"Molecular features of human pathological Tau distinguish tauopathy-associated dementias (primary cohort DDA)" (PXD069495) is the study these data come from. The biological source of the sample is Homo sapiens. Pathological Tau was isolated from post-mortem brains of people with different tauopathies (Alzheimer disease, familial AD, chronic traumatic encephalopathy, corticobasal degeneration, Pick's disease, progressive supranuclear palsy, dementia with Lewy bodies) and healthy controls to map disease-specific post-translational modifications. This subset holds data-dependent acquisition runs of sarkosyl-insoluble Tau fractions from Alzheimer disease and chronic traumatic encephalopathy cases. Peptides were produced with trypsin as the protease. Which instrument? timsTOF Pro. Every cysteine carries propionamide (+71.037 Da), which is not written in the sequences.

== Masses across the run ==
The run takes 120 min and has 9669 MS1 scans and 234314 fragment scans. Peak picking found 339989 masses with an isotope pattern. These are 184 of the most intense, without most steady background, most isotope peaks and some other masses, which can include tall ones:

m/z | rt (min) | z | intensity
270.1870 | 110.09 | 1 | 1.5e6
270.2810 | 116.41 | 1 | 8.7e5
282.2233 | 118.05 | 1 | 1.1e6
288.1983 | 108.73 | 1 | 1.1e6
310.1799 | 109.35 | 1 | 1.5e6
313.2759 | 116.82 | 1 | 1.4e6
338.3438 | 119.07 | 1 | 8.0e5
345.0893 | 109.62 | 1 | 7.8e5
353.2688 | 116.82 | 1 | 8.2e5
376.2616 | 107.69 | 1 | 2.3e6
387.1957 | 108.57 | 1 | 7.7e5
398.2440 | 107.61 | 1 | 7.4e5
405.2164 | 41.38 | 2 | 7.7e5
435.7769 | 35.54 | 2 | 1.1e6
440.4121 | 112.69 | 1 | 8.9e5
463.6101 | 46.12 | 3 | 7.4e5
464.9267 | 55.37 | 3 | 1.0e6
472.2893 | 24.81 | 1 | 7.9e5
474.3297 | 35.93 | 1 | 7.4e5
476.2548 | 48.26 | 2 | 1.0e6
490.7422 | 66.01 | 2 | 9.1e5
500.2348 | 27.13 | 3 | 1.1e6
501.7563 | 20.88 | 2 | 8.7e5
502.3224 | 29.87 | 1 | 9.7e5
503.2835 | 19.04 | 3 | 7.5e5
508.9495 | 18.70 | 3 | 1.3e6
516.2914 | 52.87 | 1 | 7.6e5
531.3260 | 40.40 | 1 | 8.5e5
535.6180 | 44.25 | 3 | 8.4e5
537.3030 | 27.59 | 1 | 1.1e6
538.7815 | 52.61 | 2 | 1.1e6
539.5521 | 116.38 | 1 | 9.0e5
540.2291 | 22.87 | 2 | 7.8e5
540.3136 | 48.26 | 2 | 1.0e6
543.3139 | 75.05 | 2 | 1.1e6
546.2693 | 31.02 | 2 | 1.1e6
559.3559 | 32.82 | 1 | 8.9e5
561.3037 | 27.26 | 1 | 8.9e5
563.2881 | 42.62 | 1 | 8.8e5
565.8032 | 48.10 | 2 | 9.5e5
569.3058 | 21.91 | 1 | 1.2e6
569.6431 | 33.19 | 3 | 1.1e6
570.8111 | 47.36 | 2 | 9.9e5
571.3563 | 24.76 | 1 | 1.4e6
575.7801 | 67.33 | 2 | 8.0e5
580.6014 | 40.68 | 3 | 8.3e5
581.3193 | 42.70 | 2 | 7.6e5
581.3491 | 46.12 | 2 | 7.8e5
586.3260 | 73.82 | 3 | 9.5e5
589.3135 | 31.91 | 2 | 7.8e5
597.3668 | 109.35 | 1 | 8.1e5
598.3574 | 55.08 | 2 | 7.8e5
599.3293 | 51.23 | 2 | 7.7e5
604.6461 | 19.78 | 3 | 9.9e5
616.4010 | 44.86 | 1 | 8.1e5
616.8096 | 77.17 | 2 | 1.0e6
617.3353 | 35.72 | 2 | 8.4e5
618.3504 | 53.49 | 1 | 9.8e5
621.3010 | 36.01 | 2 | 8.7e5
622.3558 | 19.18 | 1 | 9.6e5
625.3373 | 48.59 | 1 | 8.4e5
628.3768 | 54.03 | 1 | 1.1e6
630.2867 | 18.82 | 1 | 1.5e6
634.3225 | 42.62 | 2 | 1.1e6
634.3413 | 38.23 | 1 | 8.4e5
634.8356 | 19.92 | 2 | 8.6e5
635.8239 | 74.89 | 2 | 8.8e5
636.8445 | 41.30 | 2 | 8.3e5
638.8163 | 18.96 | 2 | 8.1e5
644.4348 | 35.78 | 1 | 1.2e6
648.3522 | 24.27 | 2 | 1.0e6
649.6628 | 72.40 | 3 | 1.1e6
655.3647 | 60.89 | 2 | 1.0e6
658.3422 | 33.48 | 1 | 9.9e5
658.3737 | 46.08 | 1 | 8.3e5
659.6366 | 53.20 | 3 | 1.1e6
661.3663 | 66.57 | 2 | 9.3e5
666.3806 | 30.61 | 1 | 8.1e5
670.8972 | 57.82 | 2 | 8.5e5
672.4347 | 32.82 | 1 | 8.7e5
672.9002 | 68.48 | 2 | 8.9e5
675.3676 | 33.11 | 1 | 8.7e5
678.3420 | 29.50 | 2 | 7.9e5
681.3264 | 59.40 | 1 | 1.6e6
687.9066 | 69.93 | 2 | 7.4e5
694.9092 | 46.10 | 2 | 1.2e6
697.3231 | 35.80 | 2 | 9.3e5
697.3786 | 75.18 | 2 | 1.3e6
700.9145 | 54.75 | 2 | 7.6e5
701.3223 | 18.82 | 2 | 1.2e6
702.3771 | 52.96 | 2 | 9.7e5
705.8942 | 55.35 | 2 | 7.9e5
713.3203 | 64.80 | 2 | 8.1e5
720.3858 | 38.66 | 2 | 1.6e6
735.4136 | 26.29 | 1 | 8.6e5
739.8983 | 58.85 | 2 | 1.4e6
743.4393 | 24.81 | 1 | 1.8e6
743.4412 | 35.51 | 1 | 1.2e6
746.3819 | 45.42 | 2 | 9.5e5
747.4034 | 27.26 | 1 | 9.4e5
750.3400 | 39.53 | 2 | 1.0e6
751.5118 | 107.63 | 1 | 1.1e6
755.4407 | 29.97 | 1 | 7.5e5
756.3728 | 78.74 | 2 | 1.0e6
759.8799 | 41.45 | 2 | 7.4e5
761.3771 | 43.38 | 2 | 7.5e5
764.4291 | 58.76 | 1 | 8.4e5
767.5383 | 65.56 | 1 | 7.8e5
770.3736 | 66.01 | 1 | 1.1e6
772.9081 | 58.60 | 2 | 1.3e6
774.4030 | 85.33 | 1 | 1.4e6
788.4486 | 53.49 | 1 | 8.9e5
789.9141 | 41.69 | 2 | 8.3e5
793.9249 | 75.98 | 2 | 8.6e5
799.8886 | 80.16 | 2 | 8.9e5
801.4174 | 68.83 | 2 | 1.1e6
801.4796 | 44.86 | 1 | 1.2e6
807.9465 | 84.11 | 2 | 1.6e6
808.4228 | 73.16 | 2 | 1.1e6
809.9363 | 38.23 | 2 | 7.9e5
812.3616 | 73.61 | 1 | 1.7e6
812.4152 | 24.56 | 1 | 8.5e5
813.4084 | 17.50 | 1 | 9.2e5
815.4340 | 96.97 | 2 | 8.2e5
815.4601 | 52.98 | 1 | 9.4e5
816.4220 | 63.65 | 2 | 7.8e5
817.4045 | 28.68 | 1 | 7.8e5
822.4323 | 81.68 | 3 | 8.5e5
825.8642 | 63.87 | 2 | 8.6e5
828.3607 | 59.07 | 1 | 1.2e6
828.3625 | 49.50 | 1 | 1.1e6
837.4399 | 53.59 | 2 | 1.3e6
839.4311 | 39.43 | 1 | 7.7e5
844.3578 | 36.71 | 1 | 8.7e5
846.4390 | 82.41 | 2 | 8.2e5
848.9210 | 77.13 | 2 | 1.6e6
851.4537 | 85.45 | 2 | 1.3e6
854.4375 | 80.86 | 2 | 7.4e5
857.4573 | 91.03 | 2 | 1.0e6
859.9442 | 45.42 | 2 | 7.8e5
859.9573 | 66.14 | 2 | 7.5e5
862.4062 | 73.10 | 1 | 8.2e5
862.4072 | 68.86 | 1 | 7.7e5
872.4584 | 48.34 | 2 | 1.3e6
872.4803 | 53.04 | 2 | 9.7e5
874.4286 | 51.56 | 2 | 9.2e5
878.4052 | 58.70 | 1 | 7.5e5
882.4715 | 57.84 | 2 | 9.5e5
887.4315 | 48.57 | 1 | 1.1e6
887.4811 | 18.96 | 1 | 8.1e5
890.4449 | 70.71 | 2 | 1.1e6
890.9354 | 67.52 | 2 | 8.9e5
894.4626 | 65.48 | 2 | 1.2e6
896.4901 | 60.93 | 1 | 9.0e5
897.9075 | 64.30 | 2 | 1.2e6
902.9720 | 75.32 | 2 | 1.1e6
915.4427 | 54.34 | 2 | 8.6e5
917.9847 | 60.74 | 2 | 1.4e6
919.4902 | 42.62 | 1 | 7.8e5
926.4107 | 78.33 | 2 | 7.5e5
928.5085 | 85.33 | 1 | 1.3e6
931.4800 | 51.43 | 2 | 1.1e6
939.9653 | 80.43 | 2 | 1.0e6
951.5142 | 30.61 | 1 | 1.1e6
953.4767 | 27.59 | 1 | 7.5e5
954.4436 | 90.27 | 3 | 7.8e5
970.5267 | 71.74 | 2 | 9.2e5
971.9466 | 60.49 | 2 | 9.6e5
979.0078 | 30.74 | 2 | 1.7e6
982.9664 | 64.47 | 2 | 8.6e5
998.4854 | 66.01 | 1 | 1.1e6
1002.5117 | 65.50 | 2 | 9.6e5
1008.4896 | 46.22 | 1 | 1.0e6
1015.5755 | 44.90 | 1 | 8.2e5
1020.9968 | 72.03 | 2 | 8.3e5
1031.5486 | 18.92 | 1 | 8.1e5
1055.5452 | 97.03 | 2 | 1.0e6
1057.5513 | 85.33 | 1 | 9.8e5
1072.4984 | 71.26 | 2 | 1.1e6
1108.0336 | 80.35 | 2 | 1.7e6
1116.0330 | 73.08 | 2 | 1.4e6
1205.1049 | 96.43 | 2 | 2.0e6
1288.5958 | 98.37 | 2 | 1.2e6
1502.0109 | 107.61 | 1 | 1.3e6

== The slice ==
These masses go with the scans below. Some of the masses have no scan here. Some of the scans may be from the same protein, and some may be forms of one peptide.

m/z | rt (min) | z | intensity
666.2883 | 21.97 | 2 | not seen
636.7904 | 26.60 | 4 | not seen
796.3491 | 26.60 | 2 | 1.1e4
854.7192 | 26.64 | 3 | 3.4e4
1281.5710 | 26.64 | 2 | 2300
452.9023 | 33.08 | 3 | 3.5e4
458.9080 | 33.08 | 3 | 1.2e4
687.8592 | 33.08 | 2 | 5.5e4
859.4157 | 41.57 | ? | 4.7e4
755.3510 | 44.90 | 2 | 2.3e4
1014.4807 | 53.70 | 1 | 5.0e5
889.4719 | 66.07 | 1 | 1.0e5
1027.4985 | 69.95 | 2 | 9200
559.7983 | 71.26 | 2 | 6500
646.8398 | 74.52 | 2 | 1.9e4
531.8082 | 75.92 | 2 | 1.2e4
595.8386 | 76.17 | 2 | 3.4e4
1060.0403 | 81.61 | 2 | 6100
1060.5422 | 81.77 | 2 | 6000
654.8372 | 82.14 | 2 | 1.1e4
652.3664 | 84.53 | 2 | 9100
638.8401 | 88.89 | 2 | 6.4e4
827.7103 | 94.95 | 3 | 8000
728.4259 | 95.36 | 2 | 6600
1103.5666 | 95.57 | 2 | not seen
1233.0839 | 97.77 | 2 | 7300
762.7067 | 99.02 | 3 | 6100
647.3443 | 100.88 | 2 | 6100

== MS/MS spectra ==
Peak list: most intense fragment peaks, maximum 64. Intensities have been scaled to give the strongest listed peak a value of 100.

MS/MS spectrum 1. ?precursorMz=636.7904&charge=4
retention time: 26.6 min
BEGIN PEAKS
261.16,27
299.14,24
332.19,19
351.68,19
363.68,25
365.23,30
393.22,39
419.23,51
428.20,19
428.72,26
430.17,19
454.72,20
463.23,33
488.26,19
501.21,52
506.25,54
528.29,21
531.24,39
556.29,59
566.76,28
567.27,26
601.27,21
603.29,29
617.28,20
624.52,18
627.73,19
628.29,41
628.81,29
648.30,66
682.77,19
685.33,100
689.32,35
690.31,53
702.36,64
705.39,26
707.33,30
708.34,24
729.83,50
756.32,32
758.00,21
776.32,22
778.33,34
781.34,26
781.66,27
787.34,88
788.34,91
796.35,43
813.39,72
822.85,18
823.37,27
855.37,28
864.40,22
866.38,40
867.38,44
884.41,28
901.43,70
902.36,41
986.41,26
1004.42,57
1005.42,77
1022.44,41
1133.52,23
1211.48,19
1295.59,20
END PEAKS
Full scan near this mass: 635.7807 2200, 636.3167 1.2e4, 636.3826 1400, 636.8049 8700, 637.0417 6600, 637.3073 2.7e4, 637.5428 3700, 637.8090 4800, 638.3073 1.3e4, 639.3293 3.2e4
Call: none found

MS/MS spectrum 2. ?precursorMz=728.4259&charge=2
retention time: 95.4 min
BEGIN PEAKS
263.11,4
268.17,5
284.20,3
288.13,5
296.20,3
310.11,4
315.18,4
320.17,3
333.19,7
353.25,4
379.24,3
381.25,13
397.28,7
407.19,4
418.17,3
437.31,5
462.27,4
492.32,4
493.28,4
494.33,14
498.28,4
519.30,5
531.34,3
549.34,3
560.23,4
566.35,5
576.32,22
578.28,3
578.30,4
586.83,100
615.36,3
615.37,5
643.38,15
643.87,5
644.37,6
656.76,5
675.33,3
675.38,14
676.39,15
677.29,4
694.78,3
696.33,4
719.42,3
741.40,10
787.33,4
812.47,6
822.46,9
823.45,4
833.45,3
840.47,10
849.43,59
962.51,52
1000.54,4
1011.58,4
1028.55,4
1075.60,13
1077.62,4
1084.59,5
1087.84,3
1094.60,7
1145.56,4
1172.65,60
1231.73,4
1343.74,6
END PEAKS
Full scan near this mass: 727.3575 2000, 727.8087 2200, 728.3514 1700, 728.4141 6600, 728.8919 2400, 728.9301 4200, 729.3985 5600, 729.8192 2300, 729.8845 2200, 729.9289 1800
Call: IGLPILCVGSVWK
Confidence: confident, 99%
Ion assignments: 268.17 is GLP internal | 284.20 is b3 | 333.19 is y2 | 381.25 is b4 | 437.31 is LPIL internal | 494.33 is b5 | 498.28 is PILC internal | 519.30 is y4 | 576.32 is y5 | 586.83 is y10²⁺ | 643.38 is y11²⁺ | 675.38 is y6 | 719.42 is parent-H2O²⁺ | 849.43 is y7 | 962.51 is y8 | 1075.60 is y9 | 1172.65 is y10

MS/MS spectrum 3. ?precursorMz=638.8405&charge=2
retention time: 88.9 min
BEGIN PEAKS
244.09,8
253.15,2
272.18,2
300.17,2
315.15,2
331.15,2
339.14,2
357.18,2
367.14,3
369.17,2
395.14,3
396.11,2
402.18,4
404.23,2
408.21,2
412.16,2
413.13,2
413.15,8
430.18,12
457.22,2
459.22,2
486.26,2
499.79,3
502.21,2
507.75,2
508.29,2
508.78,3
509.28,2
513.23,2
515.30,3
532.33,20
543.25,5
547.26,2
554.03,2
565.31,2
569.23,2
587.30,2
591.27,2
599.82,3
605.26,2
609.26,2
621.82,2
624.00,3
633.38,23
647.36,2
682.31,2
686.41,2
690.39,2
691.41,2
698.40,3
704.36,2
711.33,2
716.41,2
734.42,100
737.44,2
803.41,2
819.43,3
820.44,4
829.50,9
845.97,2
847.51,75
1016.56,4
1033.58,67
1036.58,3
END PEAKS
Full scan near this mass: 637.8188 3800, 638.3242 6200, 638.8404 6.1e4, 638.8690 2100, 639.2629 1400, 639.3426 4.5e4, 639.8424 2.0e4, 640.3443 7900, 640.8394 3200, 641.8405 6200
Call: DQWLTTMLLR
Confidence: confident, 99%
Ion assignments: 244.09 is b2 | 300.17 is WL internal | 402.18 is a3 | 412.16 is b3-H2O | 413.15 is b3-NH3 | 430.18 is b3 | 508.29 is y8-H2O²⁺ | 508.78 is y8-NH3²⁺ | 515.30 is y4-NH3 | 532.33 is y4 | 543.25 is b4 | 633.38 is y5 | 716.41 is y6-H2O | 734.42 is y6 | 829.50 is y7-H2O | 847.51 is y7 | 1016.56 is y8-NH3 | 1033.58 is y8

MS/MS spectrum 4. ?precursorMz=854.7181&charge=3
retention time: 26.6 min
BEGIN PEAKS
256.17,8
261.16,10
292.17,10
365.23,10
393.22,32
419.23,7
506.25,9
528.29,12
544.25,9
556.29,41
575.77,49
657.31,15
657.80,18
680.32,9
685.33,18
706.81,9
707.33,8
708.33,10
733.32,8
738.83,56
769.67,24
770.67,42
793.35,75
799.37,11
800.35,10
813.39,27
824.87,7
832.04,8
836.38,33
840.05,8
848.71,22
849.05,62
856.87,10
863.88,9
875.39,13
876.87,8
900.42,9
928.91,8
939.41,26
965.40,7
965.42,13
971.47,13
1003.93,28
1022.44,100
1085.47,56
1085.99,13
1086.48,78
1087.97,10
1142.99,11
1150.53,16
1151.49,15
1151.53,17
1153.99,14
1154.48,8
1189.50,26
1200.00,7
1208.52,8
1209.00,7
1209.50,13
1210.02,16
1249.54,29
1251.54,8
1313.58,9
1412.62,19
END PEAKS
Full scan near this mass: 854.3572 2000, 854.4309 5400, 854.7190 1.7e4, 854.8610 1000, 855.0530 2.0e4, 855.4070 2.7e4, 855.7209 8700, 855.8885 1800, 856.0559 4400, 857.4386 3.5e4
Call: AIAHYEQSADYYKGEESNSSANK
Confidence: confident, 99%
Ion assignments: 256.17 is b3 | 261.16 is y2 | 365.23 is a4 | 393.22 is b4 | 419.23 is y4 | 506.25 is y5 | 528.29 is a5 | 556.29 is b5 | 575.77 is y11²⁺ | 657.31 is y12²⁺ | 685.33 is b6 | 706.81 is b12²⁺ | 707.33 is y7 | 738.83 is y13²⁺ | 769.67 is y20³⁺ | 793.35 is y21³⁺ | 799.37 is b14²⁺ | 813.39 is b7 | 836.38 is y8 | 848.71 is parent-H2O³⁺ | 849.05 is parent-NH3³⁺ | 863.88 is b15²⁺ | 875.39 is y16²⁺ | 900.42 is b8 | 939.41 is y17²⁺ | 965.42 is y9 | 971.47 is b9 | 1003.93 is y18²⁺ | 1022.44 is y10 | 1085.47 is y19²⁺ | 1086.48 is b10 | 1142.99 is b21-NH3²⁺ | 1150.53 is y11 | 1151.49 is b21²⁺ | 1151.53 is y11 isotope | 1153.99 is y20²⁺ | 1189.50 is y21²⁺ | 1200.00 is b22-NH3²⁺ | 1208.52 is b22²⁺ | 1249.54 is b11 | 1313.58 is y12 | 1412.62 is b12

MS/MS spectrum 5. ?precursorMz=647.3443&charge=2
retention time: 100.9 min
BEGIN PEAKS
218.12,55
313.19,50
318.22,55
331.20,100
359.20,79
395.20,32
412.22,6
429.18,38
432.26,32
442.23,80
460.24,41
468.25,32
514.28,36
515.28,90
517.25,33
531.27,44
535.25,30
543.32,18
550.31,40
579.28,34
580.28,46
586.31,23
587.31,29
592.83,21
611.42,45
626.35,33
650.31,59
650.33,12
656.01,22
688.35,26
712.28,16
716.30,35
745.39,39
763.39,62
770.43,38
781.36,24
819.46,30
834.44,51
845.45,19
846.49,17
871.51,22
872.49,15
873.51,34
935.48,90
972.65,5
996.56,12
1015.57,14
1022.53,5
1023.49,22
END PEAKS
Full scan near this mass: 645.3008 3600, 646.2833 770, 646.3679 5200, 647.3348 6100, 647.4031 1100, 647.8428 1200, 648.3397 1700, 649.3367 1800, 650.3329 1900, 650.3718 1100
Call: none found

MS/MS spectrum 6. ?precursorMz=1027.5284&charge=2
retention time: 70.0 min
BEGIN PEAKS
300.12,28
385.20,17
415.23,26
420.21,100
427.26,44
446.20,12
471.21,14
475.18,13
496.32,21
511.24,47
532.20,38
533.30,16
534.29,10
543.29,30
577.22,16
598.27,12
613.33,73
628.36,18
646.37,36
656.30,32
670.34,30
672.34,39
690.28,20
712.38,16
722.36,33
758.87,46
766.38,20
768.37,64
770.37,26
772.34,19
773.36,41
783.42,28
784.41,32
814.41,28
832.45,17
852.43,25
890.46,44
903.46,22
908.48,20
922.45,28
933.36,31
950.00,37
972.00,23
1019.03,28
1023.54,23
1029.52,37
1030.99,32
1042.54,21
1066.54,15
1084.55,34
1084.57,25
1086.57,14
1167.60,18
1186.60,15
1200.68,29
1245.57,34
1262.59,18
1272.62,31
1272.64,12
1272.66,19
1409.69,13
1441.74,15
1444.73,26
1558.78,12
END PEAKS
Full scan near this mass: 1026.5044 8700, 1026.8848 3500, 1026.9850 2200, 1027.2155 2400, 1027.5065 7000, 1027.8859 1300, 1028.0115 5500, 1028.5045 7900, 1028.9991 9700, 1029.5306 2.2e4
Call: ILAEADGLSTNHWLIGTDK
Confidence: probable, 90%
Ion assignments: 420.21 is y4 | 427.26 is b4 | 533.30 is y5 | 628.36 is y6-H2O | 646.37 is y6 | 670.34 is b7 | 712.38 is y13-H2O²⁺ | 770.37 is y14-NH3²⁺ | 783.42 is b8 | 814.41 is y15²⁺ | 832.45 is y7 | 852.43 is b9-H2O | 1019.03 is parent-NH3²⁺ | 1066.54 is y9-NH3 | 1167.60 is y10-NH3 | 1441.74 is y13

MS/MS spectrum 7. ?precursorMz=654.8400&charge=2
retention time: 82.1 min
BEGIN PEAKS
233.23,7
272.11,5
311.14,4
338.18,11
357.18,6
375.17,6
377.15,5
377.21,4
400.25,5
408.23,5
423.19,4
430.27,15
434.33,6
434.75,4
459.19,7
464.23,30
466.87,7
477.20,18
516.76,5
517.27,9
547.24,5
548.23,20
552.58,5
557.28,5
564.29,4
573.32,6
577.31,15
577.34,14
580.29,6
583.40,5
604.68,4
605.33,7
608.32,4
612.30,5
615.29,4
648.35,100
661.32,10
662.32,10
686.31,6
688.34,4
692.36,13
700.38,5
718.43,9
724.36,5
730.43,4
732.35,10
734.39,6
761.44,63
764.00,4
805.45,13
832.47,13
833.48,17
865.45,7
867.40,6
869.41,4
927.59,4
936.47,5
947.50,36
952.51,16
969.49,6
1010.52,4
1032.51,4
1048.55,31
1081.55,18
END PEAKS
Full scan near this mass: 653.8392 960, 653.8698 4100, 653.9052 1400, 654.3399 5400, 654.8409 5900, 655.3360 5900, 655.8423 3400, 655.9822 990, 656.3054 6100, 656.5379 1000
Call: NLEFLDFPVSK
Confidence: probable, 90%
Ion assignments: 357.18 is b3 | 430.27 is y4 | 577.34 is y5 | 692.36 is y6 | 732.35 is b6 | 805.45 is y7 | 952.51 is y8 | 1081.55 is y9

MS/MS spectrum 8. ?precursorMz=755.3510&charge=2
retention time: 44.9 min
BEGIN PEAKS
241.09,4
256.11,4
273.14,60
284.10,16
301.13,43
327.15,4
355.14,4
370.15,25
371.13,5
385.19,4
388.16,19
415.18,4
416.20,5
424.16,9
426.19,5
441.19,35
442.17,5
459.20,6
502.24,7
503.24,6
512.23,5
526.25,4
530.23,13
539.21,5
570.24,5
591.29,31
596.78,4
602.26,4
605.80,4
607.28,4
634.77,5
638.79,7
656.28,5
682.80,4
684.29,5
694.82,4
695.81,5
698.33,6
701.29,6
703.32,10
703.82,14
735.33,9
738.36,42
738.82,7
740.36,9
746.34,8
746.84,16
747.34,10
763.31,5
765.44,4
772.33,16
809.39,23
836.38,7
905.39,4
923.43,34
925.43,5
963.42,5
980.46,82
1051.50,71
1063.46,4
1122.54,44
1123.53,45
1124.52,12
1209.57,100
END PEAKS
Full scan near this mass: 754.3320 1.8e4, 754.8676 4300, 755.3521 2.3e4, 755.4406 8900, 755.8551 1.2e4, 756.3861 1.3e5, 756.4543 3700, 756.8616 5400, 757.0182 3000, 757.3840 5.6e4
Call: NWSAAGNAFCQAAK
Confidence: confident, 99%
Ion assignments: 273.14 is a2 | 284.10 is b2-NH3 | 301.13 is b2 | 370.15 is b3-H2O | 371.13 is b3-NH3 | 388.16 is b3 | 416.20 is WSAA internal | 441.19 is b4-H2O | 442.17 is b4-NH3 | 459.20 is b4 | 502.24 is a5 | 512.23 is b5-H2O | 526.25 is y10²⁺ | 530.23 is b5 | 570.24 is b6-NH3 | 591.29 is y5 | 596.78 is y12-NH3²⁺ | 684.29 is b7-NH3 | 698.33 is y13²⁺ | 701.29 is b7 | 738.36 is y6 | 746.34 is parent-H2O²⁺ | 746.84 is parent-NH3²⁺ | 772.33 is b8 | 809.39 is y7 | 923.43 is y8 | 963.42 is y9-NH3 | 980.46 is y9 | 1051.50 is y10 | 1122.54 is y11 | 1123.53 is y11 isotope | 1209.57 is y12

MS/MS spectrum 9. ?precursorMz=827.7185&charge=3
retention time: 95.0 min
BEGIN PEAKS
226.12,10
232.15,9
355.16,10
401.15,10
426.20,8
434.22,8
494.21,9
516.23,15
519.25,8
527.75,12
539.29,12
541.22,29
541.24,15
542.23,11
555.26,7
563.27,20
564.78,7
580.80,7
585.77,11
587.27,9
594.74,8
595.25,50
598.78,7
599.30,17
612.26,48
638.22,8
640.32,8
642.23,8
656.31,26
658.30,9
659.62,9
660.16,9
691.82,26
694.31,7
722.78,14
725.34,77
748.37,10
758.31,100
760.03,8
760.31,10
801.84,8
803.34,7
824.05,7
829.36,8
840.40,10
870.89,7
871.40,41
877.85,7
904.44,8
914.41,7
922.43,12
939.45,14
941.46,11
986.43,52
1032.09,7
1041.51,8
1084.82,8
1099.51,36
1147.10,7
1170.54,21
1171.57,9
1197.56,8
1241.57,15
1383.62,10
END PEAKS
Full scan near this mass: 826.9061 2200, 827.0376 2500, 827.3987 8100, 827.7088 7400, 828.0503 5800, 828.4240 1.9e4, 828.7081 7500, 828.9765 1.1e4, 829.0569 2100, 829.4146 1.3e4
Call: ADPQEAINCLNAAIDIYTDM[Oxidation]GR
Confidence: confident, 99%
Ion assignments: 226.12 is PQ internal | 355.16 is PQE internal | 426.20 is PQEA internal | 494.21 is y4 | 541.22 is b5 | 541.24 is y9-H2O²⁺ | 585.77 is y10²⁺ | 595.25 is y5 | 612.26 is b6 | 725.34 is b7 | 758.31 is y6 | 871.40 is y7 | 986.43 is y8 | 1099.51 is y9 | 1170.54 is y10 | 1241.57 is y11

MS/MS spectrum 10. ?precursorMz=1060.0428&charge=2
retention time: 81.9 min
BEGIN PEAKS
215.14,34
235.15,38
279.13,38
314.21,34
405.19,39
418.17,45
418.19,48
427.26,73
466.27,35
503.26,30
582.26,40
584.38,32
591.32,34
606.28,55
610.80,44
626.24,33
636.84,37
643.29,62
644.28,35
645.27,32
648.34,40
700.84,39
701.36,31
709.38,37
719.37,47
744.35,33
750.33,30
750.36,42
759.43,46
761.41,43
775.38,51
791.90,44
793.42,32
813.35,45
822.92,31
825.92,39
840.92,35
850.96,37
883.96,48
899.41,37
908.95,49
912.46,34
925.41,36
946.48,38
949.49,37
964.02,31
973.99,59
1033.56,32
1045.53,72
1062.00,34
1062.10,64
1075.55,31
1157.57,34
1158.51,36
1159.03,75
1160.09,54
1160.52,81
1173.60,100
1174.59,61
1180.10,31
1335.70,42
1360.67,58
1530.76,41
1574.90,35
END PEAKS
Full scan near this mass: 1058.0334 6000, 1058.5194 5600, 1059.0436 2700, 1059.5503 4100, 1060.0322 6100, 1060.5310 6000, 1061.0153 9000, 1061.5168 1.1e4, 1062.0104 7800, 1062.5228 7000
Call: AIEIYEQVGANTMDNPLLK
Confidence: probable, 90%
Ion assignments: 427.26 is b4 | 584.38 is y5 | 636.84 is y12²⁺ | 701.36 is b6-H2O | 719.37 is b6 | 946.48 is b8 | 1045.53 is y9 | 1173.60 is y11

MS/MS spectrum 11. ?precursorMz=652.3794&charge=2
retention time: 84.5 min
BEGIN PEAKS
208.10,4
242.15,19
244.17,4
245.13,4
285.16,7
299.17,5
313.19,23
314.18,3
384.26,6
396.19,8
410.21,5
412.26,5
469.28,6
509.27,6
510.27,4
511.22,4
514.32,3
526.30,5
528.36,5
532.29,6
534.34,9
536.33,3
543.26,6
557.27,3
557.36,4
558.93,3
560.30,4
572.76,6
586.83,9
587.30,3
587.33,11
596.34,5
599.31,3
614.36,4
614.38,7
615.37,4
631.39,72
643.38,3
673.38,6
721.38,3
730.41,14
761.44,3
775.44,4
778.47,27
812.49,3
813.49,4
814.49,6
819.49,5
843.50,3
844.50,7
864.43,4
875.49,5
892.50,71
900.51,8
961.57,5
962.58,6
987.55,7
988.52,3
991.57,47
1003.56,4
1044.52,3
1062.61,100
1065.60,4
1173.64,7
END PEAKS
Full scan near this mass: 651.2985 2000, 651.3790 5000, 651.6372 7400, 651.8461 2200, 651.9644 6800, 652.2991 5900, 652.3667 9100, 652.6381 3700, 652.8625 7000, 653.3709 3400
Call: LQAVNFPFLVR
Confidence: confident, 99%
Ion assignments: 242.15 is b2 | 245.13 is FP internal | 285.16 is AVN internal | 313.19 is b3 | 384.26 is a4 | 412.26 is b4 | 509.27 is b5-NH3 | 526.30 is b5 | 534.34 is y4 | 587.33 is y10-NH3²⁺ | 614.36 is y5-NH3 | 631.39 is y5 | 643.38 is parent-H2O²⁺ | 673.38 is b6 | 761.44 is y6-NH3 | 778.47 is y6 | 875.49 is y7-NH3 | 892.50 is y7 | 991.57 is y8 | 1062.61 is y9 | 1173.64 is y10-NH3

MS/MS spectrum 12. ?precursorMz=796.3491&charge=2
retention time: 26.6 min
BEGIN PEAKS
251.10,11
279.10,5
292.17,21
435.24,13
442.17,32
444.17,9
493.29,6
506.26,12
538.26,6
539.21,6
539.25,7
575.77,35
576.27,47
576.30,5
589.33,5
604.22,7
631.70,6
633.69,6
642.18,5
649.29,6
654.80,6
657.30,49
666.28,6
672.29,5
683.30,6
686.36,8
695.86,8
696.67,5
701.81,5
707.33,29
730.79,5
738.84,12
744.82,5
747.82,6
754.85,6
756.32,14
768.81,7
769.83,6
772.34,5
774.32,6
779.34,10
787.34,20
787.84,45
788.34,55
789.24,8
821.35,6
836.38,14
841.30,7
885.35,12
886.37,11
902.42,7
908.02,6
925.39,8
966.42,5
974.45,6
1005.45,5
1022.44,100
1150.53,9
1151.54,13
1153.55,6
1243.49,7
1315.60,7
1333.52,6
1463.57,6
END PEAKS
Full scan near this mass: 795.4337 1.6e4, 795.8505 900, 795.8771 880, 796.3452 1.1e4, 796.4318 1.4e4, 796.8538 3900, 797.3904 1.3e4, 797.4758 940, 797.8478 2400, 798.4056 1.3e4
Compared with scan 4, the neutral mass is about 970.45 Da lighter. Recurring here: scan 4's y5, y7, y8, y10, y11, y11²⁺, y12²⁺ and y13²⁺. Moved by the same mass: scan 4's b11 to 279.10 (b2 here), b12 to 442.17 (b3 here).
Call: DYYKGEESNSSANK
Confidence: confident, 99%
Ion assignments: 251.10 is a2 | 279.10 is b2 | 292.17 is YK internal | 442.17 is b3 | 506.26 is y5 | 575.77 is y11²⁺ | 576.27 is y11²⁺ isotope | 657.30 is y12²⁺ | 666.28 is b12²⁺ | 707.33 is y7 | 738.84 is y13²⁺ | 756.32 is b6 | 787.34 is parent-H2O²⁺ | 787.84 is parent-NH3²⁺ | 788.34 is parent-NH3²⁺ isotope | 836.38 is y8 | 885.35 is b7 | 1022.44 is y10 | 1150.53 is y11 | 1243.49 is b11-NH3

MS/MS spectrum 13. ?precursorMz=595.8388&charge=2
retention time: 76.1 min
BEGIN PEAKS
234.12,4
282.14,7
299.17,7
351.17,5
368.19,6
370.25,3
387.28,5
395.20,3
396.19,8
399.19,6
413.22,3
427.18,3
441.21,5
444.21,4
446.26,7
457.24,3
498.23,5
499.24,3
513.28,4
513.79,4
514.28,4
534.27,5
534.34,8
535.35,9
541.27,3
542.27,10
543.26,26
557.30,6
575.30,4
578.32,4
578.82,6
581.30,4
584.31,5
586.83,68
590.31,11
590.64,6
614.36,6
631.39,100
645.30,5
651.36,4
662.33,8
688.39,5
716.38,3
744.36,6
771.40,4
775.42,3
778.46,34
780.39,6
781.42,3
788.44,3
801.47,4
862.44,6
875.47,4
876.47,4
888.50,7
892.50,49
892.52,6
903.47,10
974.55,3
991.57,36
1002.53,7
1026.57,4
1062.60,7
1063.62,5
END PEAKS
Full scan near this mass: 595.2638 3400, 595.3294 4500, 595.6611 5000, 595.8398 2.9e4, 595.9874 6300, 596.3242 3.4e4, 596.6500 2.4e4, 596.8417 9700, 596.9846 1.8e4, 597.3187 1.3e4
Against scan 11, this peptide measures about 113.08 Da lighter. Shared peaks include scan 11's y4, y5, y6, y7, y8 and y9. Moved by the same mass: scan 11's b4 to 299.17 (b3 here), b5 to 413.22 (b4 here).
Call: QAVNFPFLVR
Confidence: confident, 99%
Ion assignments: 282.14 is b3-NH3 | 299.17 is b3 | 370.25 is y3-NH3 | 387.28 is y3 | 395.20 is b4-H2O | 396.19 is b4-NH3 | 413.22 is b4 | 534.34 is y4 | 542.27 is b5-H2O | 543.26 is b5-NH3 | 586.83 is parent-H2O²⁺ | 614.36 is y5-NH3 | 631.39 is y5 | 778.46 is y6 | 875.47 is y7-NH3 | 876.47 is y7-NH3 isotope | 892.50 is y7 | 974.55 is y8-NH3 | 991.57 is y8 | 1062.60 is y9

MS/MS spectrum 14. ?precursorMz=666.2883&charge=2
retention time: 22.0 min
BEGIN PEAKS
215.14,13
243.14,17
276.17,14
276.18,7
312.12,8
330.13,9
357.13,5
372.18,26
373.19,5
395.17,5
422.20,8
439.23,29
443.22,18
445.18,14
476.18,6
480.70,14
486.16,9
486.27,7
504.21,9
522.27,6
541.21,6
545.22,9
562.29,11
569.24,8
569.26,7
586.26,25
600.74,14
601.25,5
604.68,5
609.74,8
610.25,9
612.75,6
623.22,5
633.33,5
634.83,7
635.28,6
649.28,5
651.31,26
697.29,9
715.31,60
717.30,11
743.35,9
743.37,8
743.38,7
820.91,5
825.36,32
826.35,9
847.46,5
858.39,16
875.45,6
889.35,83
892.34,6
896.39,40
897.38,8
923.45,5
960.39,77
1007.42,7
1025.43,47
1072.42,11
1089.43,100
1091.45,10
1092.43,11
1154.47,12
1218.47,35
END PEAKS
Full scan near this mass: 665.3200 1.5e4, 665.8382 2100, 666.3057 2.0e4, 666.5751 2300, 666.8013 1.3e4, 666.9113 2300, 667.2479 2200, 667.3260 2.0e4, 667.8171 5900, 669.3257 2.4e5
Call: IEEACEM[Oxidation]YTR
Confidence: confident, 99%
Ion assignments: 215.14 is a2 | 243.14 is b2 | 276.17 is y2 | 312.12 is EEA-H2O internal | 330.13 is EEA internal | 372.18 is b3 | 422.20 is y3-NH3 | 439.23 is y3 | 443.22 is b4 | 445.18 is y6²⁺ | 480.70 is y7²⁺ | 522.27 is y4-CH4SO | 545.22 is y8²⁺ | 569.24 is y4-NH3 | 586.26 is y4 | 600.74 is y9-H2O²⁺ | 609.74 is y9²⁺ | 610.25 is y9²⁺ isotope | 651.31 is y5-CH4SO | 697.29 is y5-H2O | 715.31 is y5 | 825.36 is y6-CH4SO | 889.35 is y6 | 896.39 is y7-CH4SO | 960.39 is y7 | 1025.43 is y8-CH4SO | 1072.42 is y8-NH3 | 1089.43 is y8 | 1154.47 is y9-CH4SO | 1218.47 is y9

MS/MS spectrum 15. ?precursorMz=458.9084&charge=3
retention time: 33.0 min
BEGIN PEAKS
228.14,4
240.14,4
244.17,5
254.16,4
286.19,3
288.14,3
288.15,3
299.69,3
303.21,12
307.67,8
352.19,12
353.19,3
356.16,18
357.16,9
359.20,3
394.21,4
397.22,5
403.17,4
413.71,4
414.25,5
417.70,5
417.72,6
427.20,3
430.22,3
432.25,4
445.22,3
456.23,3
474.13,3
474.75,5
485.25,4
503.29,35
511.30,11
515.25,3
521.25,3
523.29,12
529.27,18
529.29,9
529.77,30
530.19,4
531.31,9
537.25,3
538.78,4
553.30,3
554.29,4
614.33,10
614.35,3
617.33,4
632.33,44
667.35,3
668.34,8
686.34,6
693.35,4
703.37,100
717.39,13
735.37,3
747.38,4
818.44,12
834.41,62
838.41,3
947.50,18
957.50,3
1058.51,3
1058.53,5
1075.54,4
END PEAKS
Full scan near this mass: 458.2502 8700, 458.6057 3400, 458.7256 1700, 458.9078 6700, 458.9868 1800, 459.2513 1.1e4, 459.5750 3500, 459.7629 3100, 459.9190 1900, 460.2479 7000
Call: EAVQLMAEAEKR
Confidence: confident, 99%
Ion assignments: 228.14 is VQ internal | 286.19 is y2-NH3 | 303.21 is y2 | 307.67 is y5-H2O²⁺ | 352.19 is y6²⁺ | 403.17 is MAEA internal | 414.25 is y3-H2O | 417.72 is y7²⁺ | 432.25 is y3 | 503.29 is y4 | 523.29 is b5-H2O | 529.27 is y9-H2O²⁺ | 529.77 is y9-NH3²⁺ | 614.33 is y5-H2O | 632.33 is y5 | 686.34 is y6-NH3 | 703.37 is y6 | 834.41 is y7 | 947.50 is y8 | 1058.53 is y9-NH3 | 1075.54 is y9

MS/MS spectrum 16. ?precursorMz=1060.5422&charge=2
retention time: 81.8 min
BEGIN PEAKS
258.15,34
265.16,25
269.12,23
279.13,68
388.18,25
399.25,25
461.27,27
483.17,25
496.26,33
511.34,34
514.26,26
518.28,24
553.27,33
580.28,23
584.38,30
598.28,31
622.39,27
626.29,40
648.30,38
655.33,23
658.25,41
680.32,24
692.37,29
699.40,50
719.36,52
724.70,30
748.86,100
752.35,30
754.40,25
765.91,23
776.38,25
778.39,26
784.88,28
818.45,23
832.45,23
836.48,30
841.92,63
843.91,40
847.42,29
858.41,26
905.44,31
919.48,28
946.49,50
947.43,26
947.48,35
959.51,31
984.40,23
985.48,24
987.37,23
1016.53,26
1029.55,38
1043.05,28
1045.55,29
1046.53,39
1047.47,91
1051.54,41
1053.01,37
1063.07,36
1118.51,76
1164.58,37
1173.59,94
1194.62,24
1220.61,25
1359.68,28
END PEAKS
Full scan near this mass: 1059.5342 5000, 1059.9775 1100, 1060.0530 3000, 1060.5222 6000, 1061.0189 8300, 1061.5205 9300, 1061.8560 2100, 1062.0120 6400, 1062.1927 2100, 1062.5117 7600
Call: AIEIYEQVGANTMDNPLLK picked at isotope +1
Confidence: possible, 45%
Ion assignments: 514.26 is y9-H2O²⁺ | 584.38 is y5 | 699.40 is y6 | 719.36 is b6 | 847.42 is b7 | 946.49 is b8 | 1045.55 is y9 | 1051.54 is parent-NH3²⁺ | 1173.59 is y11

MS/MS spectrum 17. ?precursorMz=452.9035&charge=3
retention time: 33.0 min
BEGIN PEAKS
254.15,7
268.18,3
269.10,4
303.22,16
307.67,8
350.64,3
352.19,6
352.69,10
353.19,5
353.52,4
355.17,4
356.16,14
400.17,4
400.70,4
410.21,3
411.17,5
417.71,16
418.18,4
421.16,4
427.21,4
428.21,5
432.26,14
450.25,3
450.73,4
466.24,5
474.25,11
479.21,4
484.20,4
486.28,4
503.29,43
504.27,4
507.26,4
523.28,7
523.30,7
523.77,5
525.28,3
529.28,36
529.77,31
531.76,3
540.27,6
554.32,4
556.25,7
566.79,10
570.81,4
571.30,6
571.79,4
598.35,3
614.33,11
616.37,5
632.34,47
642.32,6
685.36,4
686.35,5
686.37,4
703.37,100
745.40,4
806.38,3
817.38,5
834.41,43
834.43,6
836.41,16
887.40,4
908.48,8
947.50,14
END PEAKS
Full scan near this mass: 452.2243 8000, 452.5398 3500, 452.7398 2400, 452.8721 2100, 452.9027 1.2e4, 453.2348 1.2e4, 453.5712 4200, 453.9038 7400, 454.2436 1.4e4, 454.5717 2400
Relative to scan 15, this peptide measures about 18.01 Da lighter. The peaks in common include scan 15's y3, y4, y5, y6, y6²⁺, y7, y7²⁺ and y8.
Call: [Glu->pyro-Glu]-EAVQLMAEAEKR
Confidence: likely, 75%
Ion assignments: 254.15 is a3 | 303.22 is y2 | 307.67 is y5-H2O²⁺ | 352.19 is y6²⁺ | 410.21 is b4 | 417.71 is y7²⁺ | 432.26 is y3 | 474.25 is y8²⁺ | 486.28 is y4-NH3 | 503.29 is y4 | 523.30 is b5 | 529.28 is y9-H2O²⁺ | 529.77 is y9-NH3²⁺ | 614.33 is y5-H2O | 632.34 is y5 | 685.36 is y6-H2O | 686.35 is y6-NH3 | 703.37 is y6 | 817.38 is y7-NH3 | 834.41 is y7 | 836.41 is b8-H2O | 947.50 is y8

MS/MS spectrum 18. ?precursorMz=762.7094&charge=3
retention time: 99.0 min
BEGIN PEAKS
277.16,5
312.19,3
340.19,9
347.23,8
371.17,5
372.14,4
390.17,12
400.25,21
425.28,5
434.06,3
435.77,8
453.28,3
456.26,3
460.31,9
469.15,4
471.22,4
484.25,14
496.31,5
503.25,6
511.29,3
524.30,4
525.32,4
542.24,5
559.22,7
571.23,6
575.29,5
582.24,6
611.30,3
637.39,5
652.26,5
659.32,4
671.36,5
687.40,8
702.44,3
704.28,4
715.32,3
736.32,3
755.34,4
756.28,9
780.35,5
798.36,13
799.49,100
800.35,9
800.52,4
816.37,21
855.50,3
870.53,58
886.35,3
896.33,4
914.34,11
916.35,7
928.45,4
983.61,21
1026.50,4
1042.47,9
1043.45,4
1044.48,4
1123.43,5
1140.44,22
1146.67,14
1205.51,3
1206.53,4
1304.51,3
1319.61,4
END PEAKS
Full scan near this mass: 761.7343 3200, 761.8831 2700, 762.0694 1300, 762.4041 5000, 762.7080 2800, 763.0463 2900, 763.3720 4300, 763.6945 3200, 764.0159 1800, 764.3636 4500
Call: T[Phospho]WTLCGTPEYLAPEIILSK
Confidence: likely, 65%
Competing matches: TWT[Phospho]LCGTPEYLAPEIILSK (unlikely, 30%)
Localization is not certain.
Ion assignments (best match): 277.16 is YL internal | 340.19 is PEI internal | 347.23 is y3 | 371.17 is b3-H3PO4 | 390.17 is PEY internal | 400.25 is y7²⁺ | 435.77 is y8²⁺ | 460.31 is y4 | 469.15 is b3 | 484.25 is b4-H3PO4 | 503.25 is PEYL internal | 582.24 is b4 | 702.44 is y6 | 715.32 is b6-H3PO4 | 756.28 is b5 | 799.49 is y7 | 816.37 is b7-H3PO4 | 870.53 is y8 | 886.35 is a7 | 896.33 is b7-H2O | 914.34 is b7 | 983.61 is y9 | 1042.47 is b9-H3PO4 | 1140.44 is b9 | 1146.67 is y10 | 1205.51 is b10-H3PO4 | 1206.53 is b10-H3PO4 isotope

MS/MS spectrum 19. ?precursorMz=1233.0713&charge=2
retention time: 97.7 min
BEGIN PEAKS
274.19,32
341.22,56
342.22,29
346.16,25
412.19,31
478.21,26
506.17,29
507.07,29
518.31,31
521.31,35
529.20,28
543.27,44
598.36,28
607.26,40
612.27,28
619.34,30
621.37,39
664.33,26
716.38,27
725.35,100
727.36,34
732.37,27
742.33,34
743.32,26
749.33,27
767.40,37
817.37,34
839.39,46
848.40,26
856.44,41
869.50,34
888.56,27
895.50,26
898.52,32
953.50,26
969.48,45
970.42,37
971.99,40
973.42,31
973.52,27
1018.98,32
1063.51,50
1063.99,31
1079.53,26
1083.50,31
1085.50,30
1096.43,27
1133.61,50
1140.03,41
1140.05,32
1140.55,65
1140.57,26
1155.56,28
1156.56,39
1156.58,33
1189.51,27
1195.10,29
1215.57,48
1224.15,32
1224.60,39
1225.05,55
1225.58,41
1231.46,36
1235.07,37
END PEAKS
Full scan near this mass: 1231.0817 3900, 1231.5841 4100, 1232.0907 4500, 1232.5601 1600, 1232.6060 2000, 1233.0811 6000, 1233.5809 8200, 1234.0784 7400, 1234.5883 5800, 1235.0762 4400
Against scan 9, this peptide measures about 16.01 Da lighter. Recurring here: scan 9's b6 and b7. Shifted by that mass: that scan's y4 to 478.21, y8 to 970.42, y9 to 1083.50, y11 to 1225.58.
Call: ADPQEAINCLNAAIDIYTDMGR
Confidence: probable, 90%
Ion assignments: 346.16 is y3-NH3 | 412.19 is b4 | 478.21 is y4 | 612.27 is b6 | 725.35 is b7 | 742.33 is y6 | 839.39 is b8 | 970.42 is y8 | 1018.98 is y18-NH3²⁺ | 1083.50 is y9 | 1140.05 is y20²⁺ | 1140.55 is y20²⁺ isotope | 1225.58 is y11

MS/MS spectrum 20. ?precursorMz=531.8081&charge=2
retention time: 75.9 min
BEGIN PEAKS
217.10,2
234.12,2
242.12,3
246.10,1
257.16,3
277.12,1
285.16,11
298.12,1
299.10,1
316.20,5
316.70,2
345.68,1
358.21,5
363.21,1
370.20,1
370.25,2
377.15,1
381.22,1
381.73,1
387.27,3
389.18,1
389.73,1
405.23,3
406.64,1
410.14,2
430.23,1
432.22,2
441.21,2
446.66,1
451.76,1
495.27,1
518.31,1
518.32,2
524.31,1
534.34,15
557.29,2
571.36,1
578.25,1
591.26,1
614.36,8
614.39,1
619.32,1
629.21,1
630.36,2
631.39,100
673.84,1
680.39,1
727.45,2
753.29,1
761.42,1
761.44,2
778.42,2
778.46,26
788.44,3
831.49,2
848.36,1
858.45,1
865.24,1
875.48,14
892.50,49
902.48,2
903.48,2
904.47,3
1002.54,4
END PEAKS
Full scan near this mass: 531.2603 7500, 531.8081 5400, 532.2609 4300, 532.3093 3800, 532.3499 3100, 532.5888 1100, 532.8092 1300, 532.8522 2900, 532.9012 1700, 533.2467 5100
Relative to scan 13, this peptide measures about 128.06 Da lighter. The peaks in common include scan 13's y3, y4, y5, y6 and y7. Moved by the same mass: scan 13's b4 to 285.16 (b3 here).
Call: AVNFPFLVR
Confidence: confident, 99%
Ion assignments: 257.16 is a3 | 285.16 is b3 | 316.20 is y5²⁺ | 358.21 is PFL internal | 370.25 is y3-NH3 | 381.22 is y6-NH3²⁺ | 387.27 is y3 | 389.73 is y6²⁺ | 432.22 is b4 | 534.34 is y4 | 614.36 is y5-NH3 | 631.39 is y5 | 761.44 is y6-NH3 | 778.46 is y6 | 875.48 is y7-NH3 | 892.50 is y7

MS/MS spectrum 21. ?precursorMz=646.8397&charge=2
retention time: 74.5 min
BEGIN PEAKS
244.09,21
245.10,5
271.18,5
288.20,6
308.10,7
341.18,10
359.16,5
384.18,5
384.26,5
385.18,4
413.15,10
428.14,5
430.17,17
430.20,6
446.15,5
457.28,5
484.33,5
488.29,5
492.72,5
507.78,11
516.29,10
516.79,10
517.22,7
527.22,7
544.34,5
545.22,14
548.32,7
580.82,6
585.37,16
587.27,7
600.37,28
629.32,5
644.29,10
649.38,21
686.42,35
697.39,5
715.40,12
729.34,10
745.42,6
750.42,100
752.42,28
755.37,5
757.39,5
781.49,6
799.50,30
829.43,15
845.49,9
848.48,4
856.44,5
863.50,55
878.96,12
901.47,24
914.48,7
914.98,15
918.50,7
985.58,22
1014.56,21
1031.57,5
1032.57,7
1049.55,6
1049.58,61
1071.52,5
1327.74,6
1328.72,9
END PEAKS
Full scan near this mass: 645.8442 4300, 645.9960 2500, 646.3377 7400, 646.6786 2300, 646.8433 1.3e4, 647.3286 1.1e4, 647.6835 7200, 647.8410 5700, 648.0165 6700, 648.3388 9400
Compared with scan 3, this peptide measures about 16.00 Da heavier. Recurring here: that scan's b2 and b3. Shifted by that mass: scan 3's y4 to 548.32, y5 to 649.38, y6 to 750.42, y7 to 863.50, y8 to 1049.58.
Call: DQWLTTM[Oxidation]LLR
Confidence: confident, 99%
Ion assignments: 244.09 is b2 | 271.18 is y2-NH3 | 288.20 is y2 | 384.26 is y3-NH3 | 413.15 is b3-NH3 | 430.17 is b3 | 484.33 is y4-CH4SO | 516.29 is y8-H2O²⁺ | 516.79 is y8-NH3²⁺ | 548.32 is y4 | 580.82 is y9-NH3²⁺ | 585.37 is y5-CH4SO | 649.38 is y5 | 686.42 is y6-CH4SO | 750.42 is y6 | 799.50 is y7-CH4SO | 845.49 is y7-H2O | 863.50 is y7 | 985.58 is y8-CH4SO | 1031.57 is y8-H2O | 1032.57 is y8-NH3 | 1049.58 is y8

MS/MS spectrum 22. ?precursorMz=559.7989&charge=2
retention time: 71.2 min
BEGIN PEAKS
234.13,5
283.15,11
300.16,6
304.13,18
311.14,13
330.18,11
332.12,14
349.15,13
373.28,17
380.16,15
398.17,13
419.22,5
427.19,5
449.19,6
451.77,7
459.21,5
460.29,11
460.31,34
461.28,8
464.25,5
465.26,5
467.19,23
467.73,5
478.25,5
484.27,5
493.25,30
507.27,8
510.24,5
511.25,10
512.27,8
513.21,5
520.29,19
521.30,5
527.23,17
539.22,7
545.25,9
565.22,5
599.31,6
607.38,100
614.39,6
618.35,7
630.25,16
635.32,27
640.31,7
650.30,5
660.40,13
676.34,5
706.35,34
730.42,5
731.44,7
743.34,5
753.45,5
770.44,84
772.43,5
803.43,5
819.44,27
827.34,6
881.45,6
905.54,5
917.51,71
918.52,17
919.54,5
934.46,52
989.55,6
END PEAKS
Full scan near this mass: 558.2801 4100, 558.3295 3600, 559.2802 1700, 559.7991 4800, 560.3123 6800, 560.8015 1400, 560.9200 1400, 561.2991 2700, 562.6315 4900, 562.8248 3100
Call: ALDLADMITR
Confidence: confident, 99%
Ion assignments: 300.16 is b3 | 467.73 is y8²⁺ | 484.27 is b5 | 520.29 is y4 | 599.31 is b6 | 635.32 is y5 | 706.35 is y6 | 819.44 is y7 | 934.46 is y8

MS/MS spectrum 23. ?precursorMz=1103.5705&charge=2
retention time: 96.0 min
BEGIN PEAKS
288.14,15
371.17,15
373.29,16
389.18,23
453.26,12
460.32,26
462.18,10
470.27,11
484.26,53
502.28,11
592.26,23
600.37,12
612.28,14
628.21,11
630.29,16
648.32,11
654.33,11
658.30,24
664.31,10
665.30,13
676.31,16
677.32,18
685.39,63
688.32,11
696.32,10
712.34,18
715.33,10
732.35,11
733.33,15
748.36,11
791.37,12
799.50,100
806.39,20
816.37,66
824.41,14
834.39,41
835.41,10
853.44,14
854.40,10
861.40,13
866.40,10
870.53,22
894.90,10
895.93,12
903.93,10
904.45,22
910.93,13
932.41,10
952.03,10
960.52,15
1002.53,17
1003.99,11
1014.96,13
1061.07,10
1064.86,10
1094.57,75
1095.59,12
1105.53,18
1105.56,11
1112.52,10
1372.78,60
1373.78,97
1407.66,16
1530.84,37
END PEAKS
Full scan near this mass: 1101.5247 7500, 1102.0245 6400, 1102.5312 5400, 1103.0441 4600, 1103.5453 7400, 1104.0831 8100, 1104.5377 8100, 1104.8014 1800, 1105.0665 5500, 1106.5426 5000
Call: TWTLCGTPEYLAPEIILSK
Confidence: probable, 90%
Ion assignments: 288.14 is b2 | 371.17 is b3-H2O | 389.18 is b3 | 460.32 is y4 | 484.26 is b4-H2O | 648.32 is a5 | 658.30 is b5-H2O | 676.31 is b5 | 715.33 is b6-H2O | 733.33 is b6 | 799.50 is y7 | 806.39 is a7 | 816.37 is b7-H2O | 834.39 is b7 | 870.53 is y8 | 1094.57 is parent-H2O²⁺ | 1372.78 is y12 | 1373.78 is y12 isotope | 1407.66 is b12 | 1530.84 is y14

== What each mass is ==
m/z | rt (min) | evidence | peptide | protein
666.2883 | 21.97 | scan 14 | IEEACEM[Oxidation]YTR | NAPB
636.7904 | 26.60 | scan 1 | unknown | -
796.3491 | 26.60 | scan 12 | DYYKGEESNSSANK | NAPB (or a close relative)
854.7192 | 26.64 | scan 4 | AIAHYEQSADYYKGEESNSSANK | NAPB (or a close relative)
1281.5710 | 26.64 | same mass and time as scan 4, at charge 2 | AIAHYEQSADYYKGEESNSSANK | NAPB (or a close relative)
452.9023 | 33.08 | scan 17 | [Glu->pyro-Glu]-EAVQLMAEAEKR (uncertain) | NAPB, if the peptide is right
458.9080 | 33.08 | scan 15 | EAVQLMAEAEKR | NAPB
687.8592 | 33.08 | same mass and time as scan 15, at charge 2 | EAVQLMAEAEKR | NAPB
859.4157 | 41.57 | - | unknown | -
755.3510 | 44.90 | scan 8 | NWSAAGNAFCQAAK | NAPB
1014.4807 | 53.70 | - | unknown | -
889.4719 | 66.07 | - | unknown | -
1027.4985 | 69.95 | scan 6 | ILAEADGLSTNHWLIGTDK | NAGK
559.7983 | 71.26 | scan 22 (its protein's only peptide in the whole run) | ALDLADMITR | LIG3 (rests on one peptide)
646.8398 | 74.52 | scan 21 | DQWLTTM[Oxidation]LLR | NAPB (or a close relative)
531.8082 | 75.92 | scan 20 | AVNFPFLVR | PRKACB
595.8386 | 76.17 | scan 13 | QAVNFPFLVR | PRKACB
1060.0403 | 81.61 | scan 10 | AIEIYEQVGANTMDNPLLK | NAPB
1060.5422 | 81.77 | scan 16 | AIEIYEQVGANTMDNPLLK picked at isotope +1 (only a guess) | NAPB, if the peptide is right
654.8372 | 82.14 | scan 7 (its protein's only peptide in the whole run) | NLEFLDFPVSK | ZNF483 (rests on one peptide)
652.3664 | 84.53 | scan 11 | LQAVNFPFLVR | PRKACB
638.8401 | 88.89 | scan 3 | DQWLTTMLLR | NAPB (or a close relative)
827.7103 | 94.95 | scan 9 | ADPQEAINCLNAAIDIYTDM[Oxidation]GR | NAPB
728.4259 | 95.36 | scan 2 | IGLPILCVGSVWK | NAGK
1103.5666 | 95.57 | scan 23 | TWTLCGTPEYLAPEIILSK | PRKACB (or a close relative)
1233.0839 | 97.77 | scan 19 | ADPQEAINCLNAAIDIYTDMGR | NAPB
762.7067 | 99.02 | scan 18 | T[Phospho]WTLCGTPEYLAPEIILSK (site uncertain) | PRKACB (or a close relative)
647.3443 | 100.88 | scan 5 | unknown | -

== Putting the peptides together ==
- Scans 2 and 6: 2 peptides of N-acetyl-D-glucosamine kinase (NAGK, Q9UJ70). These scans cover residues 26-44 and 262-274 of its 344 residues.
- Scans 3, 4, 8, 9, 10, 12, 14, 15, 19 and 21: 8 peptides of Beta-soluble NSF attachment protein (NAPB, Q9H115). These scans cover residues 9-20, 38-47, 57-70, 95-116, 141-163, 181-199 and 273-282 of its 298 residues. 3 of the peptides could also come from a close relative. Scans 16 and 17 may belong here too.
- Scans 11, 13, 18, 20 and 23: 4 peptides of cAMP-dependent protein kinase catalytic subunit beta (PRKACB, P22694). These scans cover residues 96-106 and 196-214 of its 351 residues. 1 of the peptides could also come from a close relative.